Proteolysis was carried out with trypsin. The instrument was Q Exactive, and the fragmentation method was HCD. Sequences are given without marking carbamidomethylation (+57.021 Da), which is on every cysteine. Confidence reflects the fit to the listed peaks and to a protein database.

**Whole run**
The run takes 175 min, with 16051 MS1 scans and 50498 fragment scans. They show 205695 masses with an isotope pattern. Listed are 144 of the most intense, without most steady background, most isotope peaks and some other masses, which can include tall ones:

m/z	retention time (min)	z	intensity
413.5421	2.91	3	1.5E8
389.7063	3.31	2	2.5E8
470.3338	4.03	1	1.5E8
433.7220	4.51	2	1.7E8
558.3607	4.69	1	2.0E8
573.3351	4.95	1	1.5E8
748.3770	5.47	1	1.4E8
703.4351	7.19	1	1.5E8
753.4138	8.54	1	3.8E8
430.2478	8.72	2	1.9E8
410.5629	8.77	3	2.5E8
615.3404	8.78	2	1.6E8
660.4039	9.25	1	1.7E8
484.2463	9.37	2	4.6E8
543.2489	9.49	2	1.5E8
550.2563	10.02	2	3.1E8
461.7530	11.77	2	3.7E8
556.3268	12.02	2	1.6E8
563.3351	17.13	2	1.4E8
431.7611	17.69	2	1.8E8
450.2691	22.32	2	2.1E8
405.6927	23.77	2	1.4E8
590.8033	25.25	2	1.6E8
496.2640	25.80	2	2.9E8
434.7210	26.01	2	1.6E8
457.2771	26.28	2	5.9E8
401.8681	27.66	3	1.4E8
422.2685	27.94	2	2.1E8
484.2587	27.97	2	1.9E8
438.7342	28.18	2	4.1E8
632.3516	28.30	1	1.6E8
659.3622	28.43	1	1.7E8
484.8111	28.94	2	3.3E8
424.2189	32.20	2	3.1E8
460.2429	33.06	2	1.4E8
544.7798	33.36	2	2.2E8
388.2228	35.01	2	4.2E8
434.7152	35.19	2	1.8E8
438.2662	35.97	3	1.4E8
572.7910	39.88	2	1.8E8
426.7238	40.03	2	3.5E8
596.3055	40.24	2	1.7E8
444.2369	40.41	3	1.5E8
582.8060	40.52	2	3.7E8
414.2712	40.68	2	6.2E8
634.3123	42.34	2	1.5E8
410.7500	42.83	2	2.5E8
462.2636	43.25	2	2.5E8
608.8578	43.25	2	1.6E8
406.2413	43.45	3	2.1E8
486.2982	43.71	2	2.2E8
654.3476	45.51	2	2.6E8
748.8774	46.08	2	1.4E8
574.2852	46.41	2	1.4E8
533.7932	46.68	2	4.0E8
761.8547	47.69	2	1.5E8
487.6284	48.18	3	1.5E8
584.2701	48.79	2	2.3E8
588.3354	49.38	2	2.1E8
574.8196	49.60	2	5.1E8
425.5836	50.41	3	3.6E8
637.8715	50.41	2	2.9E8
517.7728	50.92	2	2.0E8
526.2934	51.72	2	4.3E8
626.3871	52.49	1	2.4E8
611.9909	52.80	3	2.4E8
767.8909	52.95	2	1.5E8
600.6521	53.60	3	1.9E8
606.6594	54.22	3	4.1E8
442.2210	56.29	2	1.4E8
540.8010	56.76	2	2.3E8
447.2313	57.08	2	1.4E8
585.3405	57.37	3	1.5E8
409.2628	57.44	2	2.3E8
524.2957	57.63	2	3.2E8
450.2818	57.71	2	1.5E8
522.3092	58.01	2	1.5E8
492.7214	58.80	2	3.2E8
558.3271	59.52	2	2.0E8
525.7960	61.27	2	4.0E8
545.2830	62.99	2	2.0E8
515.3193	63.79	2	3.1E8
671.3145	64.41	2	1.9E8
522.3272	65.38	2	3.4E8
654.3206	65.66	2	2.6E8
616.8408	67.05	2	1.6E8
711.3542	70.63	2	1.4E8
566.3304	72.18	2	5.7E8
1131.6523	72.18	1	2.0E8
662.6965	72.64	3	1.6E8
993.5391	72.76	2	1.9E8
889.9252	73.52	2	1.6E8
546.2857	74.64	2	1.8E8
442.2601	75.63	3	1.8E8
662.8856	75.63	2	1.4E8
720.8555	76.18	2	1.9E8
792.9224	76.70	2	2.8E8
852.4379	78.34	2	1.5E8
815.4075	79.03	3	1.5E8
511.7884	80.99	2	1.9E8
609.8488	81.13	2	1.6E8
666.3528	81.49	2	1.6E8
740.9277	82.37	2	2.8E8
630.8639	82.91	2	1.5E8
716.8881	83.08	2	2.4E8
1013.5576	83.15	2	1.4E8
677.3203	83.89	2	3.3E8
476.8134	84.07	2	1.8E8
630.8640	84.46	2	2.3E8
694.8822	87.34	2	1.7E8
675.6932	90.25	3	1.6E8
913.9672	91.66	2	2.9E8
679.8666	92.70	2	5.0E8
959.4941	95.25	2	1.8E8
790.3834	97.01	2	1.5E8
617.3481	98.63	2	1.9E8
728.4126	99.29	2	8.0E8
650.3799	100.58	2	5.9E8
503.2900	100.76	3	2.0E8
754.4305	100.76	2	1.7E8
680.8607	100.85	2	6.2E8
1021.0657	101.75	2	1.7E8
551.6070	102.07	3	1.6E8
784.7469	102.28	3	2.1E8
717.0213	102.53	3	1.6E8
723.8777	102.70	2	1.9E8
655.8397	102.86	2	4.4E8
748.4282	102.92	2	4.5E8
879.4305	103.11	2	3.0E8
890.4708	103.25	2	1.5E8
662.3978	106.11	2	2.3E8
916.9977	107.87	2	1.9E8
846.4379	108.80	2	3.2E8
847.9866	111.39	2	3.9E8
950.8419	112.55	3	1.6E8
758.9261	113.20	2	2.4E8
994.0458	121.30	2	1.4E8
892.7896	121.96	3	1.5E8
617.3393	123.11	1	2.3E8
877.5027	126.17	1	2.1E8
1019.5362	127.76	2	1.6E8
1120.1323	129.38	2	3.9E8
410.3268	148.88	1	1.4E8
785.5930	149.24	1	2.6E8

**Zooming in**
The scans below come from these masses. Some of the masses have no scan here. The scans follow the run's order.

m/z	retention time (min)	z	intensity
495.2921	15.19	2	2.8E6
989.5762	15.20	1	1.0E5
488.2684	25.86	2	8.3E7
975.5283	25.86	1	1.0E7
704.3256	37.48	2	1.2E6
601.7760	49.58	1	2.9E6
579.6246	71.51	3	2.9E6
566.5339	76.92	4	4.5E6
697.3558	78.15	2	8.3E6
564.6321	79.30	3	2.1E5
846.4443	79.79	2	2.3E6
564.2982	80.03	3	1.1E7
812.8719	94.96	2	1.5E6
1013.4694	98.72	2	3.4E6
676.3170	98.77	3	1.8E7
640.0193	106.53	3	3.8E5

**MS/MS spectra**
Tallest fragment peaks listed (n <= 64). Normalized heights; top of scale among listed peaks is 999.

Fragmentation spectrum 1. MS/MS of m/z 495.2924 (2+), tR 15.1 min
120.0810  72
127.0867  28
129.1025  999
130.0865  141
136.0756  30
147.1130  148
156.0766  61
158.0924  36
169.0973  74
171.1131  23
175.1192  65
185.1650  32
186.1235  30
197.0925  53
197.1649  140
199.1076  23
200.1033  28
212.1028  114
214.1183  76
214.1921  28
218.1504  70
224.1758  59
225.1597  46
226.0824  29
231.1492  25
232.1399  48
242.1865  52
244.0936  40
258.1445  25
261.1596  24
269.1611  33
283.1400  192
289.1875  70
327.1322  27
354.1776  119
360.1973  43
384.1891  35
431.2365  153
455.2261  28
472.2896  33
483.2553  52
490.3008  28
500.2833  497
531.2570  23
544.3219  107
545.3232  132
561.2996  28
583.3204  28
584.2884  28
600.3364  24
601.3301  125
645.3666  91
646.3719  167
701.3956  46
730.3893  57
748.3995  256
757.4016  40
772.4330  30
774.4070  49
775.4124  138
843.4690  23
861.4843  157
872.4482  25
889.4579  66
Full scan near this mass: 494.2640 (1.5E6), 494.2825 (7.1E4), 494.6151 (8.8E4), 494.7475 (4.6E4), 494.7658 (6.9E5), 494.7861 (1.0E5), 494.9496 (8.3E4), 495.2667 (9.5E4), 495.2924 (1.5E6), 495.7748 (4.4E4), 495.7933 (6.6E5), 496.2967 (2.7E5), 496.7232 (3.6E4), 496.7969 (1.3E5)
Marked peaks:
120.0810 → immonium F
129.1025 → y1-H2O
130.0865 → y1-NH3
147.1130 → y1
214.1921 → a2
218.1504 → y2
224.1758 → b2-H2O
225.1597 → b2-NH3
242.1865 → b2
283.1400 → PNA internal
289.1875 → y3
354.1776 → PNAA internal
384.1891 → TPNA internal
472.2896 → b4-H2O
483.2553 → y5-NH3
490.3008 → b4
500.2833 → y5
583.3204 → y6-H2O
601.3301 → y6
701.3956 → b6
730.3893 → y7-H2O
748.3995 → y7
772.4330 → b7
843.4690 → b8
861.4843 → y8
Ranking:
1) KLFTPNAAK [0.99]

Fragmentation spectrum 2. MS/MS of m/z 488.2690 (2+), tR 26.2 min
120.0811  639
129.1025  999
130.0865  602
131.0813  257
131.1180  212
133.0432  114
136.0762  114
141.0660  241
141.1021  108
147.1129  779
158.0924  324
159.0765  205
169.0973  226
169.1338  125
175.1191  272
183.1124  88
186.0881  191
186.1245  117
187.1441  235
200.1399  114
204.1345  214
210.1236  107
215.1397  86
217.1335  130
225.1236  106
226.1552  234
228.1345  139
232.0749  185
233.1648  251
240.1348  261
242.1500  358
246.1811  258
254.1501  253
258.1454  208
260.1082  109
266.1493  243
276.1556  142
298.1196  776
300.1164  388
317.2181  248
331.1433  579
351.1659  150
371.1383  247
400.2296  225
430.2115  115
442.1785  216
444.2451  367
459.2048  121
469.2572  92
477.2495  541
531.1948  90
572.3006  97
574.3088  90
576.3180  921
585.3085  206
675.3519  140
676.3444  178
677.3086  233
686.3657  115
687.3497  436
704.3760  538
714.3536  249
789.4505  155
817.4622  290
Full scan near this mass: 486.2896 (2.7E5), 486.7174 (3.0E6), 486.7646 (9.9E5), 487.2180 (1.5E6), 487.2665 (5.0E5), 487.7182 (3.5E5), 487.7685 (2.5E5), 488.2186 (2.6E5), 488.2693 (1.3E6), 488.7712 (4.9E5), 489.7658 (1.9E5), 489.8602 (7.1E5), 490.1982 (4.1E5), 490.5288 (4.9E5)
Marked peaks:
129.1025 → y1-H2O
130.0865 → y1-NH3
131.0813 → a2
133.0432 → immonium C(cam)
141.0660 → b2-H2O
147.1129 → y1
159.0765 → b2
246.1811 → y2
254.1501 → b3-H2O
317.2181 → y3
331.1433 → VCA internal
430.2115 → VCAV internal
459.2048 → QVCA internal
477.2495 → y4
576.3180 → y5
687.3497 → y6-NH3
704.3760 → y6
817.4622 → y7
Ranking:
1) GTLQVCAVK [0.99]

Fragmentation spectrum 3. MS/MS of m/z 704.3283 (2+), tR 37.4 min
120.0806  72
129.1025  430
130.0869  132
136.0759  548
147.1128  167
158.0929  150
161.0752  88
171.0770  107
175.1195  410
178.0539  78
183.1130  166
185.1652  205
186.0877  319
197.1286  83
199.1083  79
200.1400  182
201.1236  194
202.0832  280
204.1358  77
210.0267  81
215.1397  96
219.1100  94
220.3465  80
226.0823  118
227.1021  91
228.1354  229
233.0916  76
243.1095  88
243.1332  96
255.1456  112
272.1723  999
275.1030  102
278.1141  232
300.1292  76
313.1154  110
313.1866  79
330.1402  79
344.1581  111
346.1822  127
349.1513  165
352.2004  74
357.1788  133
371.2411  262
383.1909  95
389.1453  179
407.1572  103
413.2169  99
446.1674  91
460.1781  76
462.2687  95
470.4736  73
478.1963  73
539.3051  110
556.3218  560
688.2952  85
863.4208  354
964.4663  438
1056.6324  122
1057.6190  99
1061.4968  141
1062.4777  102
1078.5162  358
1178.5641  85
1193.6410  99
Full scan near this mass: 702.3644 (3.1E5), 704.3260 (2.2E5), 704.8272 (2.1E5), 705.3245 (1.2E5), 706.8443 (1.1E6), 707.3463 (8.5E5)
Marked peaks:
120.0806 → immonium F
158.0929 → y1-NH3
175.1195 → y1
186.0877 → GQ internal
197.1286 → VP internal
200.1400 → QV-CO internal
202.0832 → b2
228.1354 → QV internal
243.1095 → NQ internal
255.1456 → y2-NH3
272.1723 → y2
313.1154 → b3-NH3
330.1402 → b3
344.1581 → QNT internal
352.2004 → y6++
371.2411 → y3
556.3218 → y5
863.4208 → y7
964.4663 → y8
1061.4968 → y9-NH3
1078.5162 → y9
Ranking:
1) SNQNTCFGQVPR [0.99]

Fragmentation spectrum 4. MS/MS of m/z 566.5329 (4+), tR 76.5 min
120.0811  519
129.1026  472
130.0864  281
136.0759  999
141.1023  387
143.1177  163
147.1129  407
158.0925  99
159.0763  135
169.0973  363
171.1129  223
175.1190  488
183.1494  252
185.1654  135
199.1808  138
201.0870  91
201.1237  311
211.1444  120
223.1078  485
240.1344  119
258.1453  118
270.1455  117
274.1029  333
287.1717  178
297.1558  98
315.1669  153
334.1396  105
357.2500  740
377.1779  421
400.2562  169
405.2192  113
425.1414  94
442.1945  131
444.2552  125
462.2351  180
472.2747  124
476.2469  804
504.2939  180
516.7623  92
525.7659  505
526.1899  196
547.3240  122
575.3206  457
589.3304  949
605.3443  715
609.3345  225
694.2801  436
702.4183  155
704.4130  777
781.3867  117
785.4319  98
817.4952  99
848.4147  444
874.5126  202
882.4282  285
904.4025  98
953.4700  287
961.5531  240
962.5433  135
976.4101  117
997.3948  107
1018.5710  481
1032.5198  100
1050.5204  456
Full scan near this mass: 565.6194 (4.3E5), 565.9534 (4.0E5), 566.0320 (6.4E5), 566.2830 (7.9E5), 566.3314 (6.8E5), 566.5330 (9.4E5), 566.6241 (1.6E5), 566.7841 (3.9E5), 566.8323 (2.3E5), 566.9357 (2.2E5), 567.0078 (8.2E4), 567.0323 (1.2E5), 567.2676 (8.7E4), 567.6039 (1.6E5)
Marked peaks:
120.0811 → immonium F
129.1026 → y1-H2O
130.0864 → y1-NH3
136.0759 → immonium Y
147.1129 → y1
223.1078 → b4-NH3++
270.1455 → PAT internal
274.1029 → TGN[+0.9840] internal
334.1396 → FEG internal
357.2500 → y3
462.2351 → b4
472.2747 → y4
547.3240 → a5
575.3206 → b5
609.3345 → y5
848.4147 → b8
Ranking:
1) KFEGITGN[+0.9840]MSYPATGPHDPIK with an M+2 precursor [0.65]
2) KFEGITGNMSYPATGPHDPIK with an M+3 precursor [0.20]
The 1 Da shift has two readings: isotope or deamidation.

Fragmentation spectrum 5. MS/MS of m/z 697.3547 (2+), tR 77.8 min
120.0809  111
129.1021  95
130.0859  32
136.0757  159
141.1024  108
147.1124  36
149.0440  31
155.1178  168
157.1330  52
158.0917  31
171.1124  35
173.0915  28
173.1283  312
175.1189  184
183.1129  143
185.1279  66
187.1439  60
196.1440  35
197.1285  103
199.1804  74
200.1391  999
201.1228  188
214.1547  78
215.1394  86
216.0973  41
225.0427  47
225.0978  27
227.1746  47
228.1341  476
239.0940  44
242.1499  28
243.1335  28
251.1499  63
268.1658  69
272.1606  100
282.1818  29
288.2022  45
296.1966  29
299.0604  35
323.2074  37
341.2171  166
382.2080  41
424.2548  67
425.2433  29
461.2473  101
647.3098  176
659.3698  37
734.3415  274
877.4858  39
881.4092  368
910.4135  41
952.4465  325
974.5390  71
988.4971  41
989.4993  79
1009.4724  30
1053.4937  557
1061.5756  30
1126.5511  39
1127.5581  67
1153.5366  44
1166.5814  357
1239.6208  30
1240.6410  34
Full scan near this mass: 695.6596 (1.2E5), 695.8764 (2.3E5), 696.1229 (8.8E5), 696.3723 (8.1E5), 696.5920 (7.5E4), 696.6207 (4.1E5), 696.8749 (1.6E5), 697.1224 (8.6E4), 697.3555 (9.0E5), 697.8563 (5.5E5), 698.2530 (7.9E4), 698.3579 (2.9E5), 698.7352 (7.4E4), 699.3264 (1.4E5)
Marked peaks:
120.0809 → immonium F
158.0917 → y1-NH3
173.0915 → TA internal
175.1189 → y1
187.1439 → LT-CO internal
197.1285 → LT-H2O internal
199.1804 → IL-CO internal
200.1391 → a2
215.1394 → LT internal
216.0973 → SQ internal
227.1746 → IL internal
228.1341 → b2
323.2074 → b3-H2O
341.2171 → b3
424.2548 → b4-H2O
425.2433 → b4-NH3
461.2473 → y4
647.3098 → y6
734.3415 → y7
881.4092 → y8
952.4465 → y9
1053.4937 → y10
1166.5814 → y11
Ranking:
1) NILTAFSGESQAR [0.99]

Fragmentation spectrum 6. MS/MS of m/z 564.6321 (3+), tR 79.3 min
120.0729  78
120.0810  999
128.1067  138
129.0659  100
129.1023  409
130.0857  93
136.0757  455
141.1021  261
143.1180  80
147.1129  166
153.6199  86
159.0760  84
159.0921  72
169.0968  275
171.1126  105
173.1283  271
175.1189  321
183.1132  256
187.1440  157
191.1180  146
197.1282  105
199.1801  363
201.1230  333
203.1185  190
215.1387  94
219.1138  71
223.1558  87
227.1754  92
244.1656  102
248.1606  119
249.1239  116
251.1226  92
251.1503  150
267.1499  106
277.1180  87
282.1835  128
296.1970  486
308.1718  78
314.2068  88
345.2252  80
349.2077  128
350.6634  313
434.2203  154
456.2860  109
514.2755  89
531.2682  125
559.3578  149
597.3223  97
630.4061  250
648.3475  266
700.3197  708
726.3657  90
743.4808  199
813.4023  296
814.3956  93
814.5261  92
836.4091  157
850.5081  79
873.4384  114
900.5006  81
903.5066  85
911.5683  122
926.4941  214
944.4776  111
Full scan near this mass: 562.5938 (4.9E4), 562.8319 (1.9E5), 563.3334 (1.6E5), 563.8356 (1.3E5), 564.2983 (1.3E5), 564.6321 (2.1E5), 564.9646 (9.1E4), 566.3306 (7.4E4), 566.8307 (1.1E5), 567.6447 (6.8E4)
Marked peaks:
120.0810 → immonium F
129.1023 → y1-H2O
130.0857 → y1-NH3
147.1129 → y1
203.1185 → b4++
223.1558 → a2
248.1606 → y2
251.1503 → b2
308.1718 → b3
349.2077 → y3
531.2682 → b6-H2O
597.3223 → y5
648.3475 → b7
726.3657 → y6
873.4384 → y7
944.4776 → y8
Ranking:
1) IHGPGSVVAFETFTTK with an M+1 precursor [0.99]

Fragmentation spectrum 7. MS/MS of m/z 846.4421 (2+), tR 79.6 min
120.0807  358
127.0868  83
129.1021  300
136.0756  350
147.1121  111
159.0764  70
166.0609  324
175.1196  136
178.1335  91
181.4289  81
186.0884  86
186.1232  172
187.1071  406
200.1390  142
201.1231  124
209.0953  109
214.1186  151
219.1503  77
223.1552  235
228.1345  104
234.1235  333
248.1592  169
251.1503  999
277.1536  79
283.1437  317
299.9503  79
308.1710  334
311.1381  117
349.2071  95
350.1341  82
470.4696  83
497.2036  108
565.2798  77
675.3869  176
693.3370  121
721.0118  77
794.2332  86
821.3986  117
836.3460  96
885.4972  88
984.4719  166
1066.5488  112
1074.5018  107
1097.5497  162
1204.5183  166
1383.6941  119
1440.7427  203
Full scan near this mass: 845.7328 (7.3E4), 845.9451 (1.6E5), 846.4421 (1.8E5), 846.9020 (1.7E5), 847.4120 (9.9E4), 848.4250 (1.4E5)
Marked peaks:
120.0807 → immonium F
129.1021 → y1-H2O
147.1121 → y1
223.1552 → a2
248.1592 → y2
251.1503 → b2
308.1710 → b3
349.2071 → y3
1383.6941 → y13
1440.7427 → y14
Ranking:
1) IHGPGSVVAFETFTTK with an M+1 precursor [0.80]

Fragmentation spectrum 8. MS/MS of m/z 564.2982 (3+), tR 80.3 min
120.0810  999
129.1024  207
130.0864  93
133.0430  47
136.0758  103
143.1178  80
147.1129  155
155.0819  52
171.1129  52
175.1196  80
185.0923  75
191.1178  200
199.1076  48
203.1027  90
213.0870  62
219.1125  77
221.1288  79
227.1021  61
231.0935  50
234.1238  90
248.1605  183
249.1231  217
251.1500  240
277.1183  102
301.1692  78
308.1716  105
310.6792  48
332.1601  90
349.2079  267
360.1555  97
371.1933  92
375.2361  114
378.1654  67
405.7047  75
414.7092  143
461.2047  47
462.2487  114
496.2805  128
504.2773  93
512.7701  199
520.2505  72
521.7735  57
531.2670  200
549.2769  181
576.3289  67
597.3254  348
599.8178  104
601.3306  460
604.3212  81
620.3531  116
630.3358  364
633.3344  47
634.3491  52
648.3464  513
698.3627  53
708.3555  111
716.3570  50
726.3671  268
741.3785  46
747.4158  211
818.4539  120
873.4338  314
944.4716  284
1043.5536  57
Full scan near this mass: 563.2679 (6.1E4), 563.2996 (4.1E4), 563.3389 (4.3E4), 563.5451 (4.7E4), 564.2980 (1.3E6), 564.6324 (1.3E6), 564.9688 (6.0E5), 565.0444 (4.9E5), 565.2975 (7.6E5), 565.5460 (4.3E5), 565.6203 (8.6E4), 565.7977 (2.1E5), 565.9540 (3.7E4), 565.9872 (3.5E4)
Marked peaks:
120.0810 → immonium F
129.1024 → y1-H2O
130.0864 → y1-NH3
143.1178 → VA-CO internal
147.1129 → y1
155.0819 → GP internal
171.1129 → VA internal
185.0923 → TT-H2O internal
191.1178 → AF-CO internal
203.1027 → TT internal
219.1125 → AF internal
221.1288 → TF-CO internal
248.1605 → y2
249.1231 → TF internal
251.1500 → b2
277.1183 → FE internal
308.1716 → b3
349.2079 → y3
360.1555 → FET-H2O internal
378.1654 → FET internal
462.2487 → b5
496.2805 → y4
531.2670 → b6-H2O
549.2769 → b6
597.3254 → y5
620.3531 → a7
630.3358 → b7-H2O
648.3464 → b7
708.3555 → y6-H2O
726.3671 → y6
747.4158 → b8
818.4539 → b9
873.4338 → y7
944.4716 → y8
Ranking:
1) IHGPGSVVAFETFTTK [0.99]
Another precursor seems to contribute: RGYNIHSLTVGITEDPEISR (4+, m/z 565.04): y1 175.1196, y3 375.2361, y4 504.2773, y5 601.3306, b5 604.3212, y6 716.3570, b6 741.3785

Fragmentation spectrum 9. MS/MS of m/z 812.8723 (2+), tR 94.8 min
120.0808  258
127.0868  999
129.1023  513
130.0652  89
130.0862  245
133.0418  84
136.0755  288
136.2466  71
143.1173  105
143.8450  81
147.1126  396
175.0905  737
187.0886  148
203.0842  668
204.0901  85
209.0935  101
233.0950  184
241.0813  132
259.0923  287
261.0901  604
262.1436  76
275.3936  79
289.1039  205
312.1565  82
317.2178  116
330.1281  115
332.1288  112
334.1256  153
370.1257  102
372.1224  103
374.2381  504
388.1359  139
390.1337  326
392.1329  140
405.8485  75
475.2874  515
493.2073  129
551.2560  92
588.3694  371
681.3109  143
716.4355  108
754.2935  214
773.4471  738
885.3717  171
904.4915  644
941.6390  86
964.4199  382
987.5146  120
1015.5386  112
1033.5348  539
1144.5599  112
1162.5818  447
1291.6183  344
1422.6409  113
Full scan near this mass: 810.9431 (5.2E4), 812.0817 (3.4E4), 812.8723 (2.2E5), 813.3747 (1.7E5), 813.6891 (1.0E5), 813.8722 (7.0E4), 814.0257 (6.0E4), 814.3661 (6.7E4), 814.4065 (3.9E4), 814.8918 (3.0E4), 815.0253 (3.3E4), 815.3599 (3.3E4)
Marked peaks:
129.1023 → y1-H2O
130.0862 → y1-NH3
147.1126 → y1
175.0905 → a2
203.0842 → b2
204.0901 → b2 isotope
233.0950 → ME-CO internal
241.0813 → EE-H2O internal
259.0923 → EE internal
261.0901 → ME internal
317.2178 → y3
334.1256 → b3
370.1257 → EEE-H2O internal
372.1224 → MEE-H2O internal
374.2381 → y4
388.1359 → EEE internal
390.1337 → MEE internal
392.1329 → MME internal
475.2874 → y5
588.3694 → y6
716.4355 → y7
773.4471 → y8
904.4915 → y9
1033.5348 → y10
1144.5599 → y11-H2O
1162.5818 → y11
1291.6183 → y12
1422.6409 → y13
Ranking:
1) AMMEEEMGQLTGGIK [0.99]

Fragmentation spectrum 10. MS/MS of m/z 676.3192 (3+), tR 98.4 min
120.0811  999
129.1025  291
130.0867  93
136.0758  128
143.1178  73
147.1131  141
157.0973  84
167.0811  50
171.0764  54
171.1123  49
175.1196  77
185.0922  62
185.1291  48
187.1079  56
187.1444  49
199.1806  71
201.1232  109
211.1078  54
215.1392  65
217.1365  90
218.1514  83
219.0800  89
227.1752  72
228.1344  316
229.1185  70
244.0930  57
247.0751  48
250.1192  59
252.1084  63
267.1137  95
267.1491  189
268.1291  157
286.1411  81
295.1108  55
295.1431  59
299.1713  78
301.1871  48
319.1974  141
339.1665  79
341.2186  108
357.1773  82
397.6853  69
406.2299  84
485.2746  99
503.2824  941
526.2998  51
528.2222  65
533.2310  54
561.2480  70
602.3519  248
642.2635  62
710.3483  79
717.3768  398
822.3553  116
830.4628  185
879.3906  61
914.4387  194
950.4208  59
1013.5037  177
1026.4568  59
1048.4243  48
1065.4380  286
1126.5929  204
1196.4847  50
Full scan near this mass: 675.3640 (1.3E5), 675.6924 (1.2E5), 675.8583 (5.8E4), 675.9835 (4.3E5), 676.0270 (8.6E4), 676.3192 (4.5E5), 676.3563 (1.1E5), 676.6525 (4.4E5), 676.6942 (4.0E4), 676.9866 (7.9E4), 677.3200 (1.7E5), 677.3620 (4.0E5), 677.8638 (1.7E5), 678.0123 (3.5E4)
Marked peaks:
120.0811 → immonium F
129.1025 → y1-H2O
130.0867 → y1-NH3
147.1131 → y1
157.0973 → PS-CO internal
167.0811 → PS-H2O internal
185.0922 → PS internal
201.1232 → y2-NH3
218.1514 → y2
229.1185 → LD internal
267.1491 → a2
268.1291 → PST-H2O internal
286.1411 → PST internal
295.1431 → b2
301.1871 → y3-H2O
319.1974 → y3
357.1773 → PSTA internal
406.2299 → y4
485.2746 → y5-H2O
503.2824 → y5
561.2480 → b4
602.3519 → y6
717.3768 → y7
830.4628 → y8
Ranking:
1) FFEHQFPDM[+15.9949]LDVPSTAK with an M+2 precursor [0.95]

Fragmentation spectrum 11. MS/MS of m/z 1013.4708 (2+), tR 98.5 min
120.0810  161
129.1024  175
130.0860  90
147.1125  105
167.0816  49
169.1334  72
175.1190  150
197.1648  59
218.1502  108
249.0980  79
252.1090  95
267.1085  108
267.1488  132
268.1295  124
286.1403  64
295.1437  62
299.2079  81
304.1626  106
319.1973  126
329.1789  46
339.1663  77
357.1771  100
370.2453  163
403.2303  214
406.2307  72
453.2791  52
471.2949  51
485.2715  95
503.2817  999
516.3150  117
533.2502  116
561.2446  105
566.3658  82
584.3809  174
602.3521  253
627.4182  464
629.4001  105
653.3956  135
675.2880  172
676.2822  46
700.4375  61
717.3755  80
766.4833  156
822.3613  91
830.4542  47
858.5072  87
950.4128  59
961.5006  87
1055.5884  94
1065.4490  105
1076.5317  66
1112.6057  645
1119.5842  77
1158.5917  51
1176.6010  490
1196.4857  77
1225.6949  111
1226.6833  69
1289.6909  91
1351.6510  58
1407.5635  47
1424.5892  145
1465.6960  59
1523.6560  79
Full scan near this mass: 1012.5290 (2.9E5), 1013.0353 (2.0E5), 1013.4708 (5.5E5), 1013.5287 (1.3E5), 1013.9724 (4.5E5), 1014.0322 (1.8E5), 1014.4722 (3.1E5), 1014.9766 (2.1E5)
Marked peaks:
120.0810 → immonium F
129.1024 → y1-H2O
130.0860 → y1-NH3
147.1125 → y1
218.1502 → y2
267.1488 → a2
268.1295 → PST-H2O internal
286.1403 → PST internal
295.1437 → b2
319.1973 → y3
357.1771 → PSTA internal
406.2307 → y4
485.2715 → y5-H2O
503.2817 → y5
533.2502 → a4
561.2446 → b4
602.3521 → y6
717.3755 → y7
830.4542 → y8
950.4128 → b7
961.5006 → y9
1065.4490 → b8
1076.5317 → y10
1196.4857 → b9
1407.5635 → b11-NH3
1424.5892 → b11
1465.6960 → y13
1523.6560 → b12
Ranking:
1) FFEHQ[+0.9840]FP[+15.9949]DMLDVPSTAK [0.60]
2) FFEHQ[+0.9840]FPDM[+15.9949]LDVPSTAK [0.35]
Too few site-determining ions to place the modification firmly.

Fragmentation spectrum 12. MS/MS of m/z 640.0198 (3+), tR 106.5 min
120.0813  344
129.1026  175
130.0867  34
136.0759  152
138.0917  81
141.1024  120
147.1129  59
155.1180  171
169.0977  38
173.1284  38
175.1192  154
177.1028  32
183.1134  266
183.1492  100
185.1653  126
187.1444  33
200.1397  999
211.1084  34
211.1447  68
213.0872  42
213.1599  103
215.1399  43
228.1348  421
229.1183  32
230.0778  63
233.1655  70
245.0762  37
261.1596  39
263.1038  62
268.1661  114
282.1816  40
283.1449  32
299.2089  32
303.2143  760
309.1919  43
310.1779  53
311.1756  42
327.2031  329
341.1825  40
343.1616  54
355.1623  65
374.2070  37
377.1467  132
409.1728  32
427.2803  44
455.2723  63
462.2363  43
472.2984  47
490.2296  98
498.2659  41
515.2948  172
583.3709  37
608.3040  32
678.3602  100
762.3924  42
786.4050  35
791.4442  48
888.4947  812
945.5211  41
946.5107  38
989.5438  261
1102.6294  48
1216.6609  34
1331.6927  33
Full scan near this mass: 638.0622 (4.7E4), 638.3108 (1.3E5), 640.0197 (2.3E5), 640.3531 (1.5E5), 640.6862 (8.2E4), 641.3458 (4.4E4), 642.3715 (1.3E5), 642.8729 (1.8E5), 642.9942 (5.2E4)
Marked peaks:
120.0813 → immonium F
136.0759 → immonium Y
175.1192 → y1
183.1492 → PL-CO internal
185.1653 → LV-CO internal
187.1444 → LT-CO internal
200.1397 → a2
211.1084 → b2-NH3
211.1447 → PL internal
213.0872 → PD internal
213.1599 → LV internal
215.1399 → LT internal
228.1348 → b2
230.0778 → DN internal
233.1655 → LF-CO internal
261.1596 → LF internal
263.1038 → FD internal
299.2089 → a3
303.2143 → y2
309.1919 → b3-H2O
310.1779 → b3-NH3
327.2031 → b3
341.1825 → PDK internal
343.1616 → DNL internal
374.2070 → PLY internal
377.1467 → FDN internal
490.2296 → LFDN internal
498.2659 → y4-NH3
515.2948 → y4
678.3602 → y5
791.4442 → y6
888.4947 → y7
989.5438 → y8
1102.6294 → y9
1216.6609 → y10
1331.6927 → y11
Ranking:
1) NLVLFDNLTPLYPDKR [0.99]

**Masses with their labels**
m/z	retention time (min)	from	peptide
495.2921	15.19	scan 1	KLFTPNAAK
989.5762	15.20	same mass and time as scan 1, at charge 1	KLFTPNAAK
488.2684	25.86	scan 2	GTLQVCAVK
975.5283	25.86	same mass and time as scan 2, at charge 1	GTLQVCAVK
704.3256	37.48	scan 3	SNQNTCFGQVPR
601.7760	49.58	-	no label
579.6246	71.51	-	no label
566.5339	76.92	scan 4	KFEGITGN[+0.9840]MSYPATGPHDPIK with an M+2 precursor (uncertain)
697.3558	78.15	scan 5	NILTAFSGESQAR
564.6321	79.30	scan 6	IHGPGSVVAFETFTTK with an M+1 precursor
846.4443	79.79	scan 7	IHGPGSVVAFETFTTK with an M+1 precursor (uncertain)
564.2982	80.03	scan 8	IHGPGSVVAFETFTTK
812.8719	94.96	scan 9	AMMEEEMGQLTGGIK
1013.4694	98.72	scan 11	FFEHQ[+0.9840]FP[+15.9949]DMLDVPSTAK (site uncertain)
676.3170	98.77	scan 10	FFEHQFPDM[+15.9949]LDVPSTAK with an M+2 precursor
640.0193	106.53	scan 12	NLVLFDNLTPLYPDKR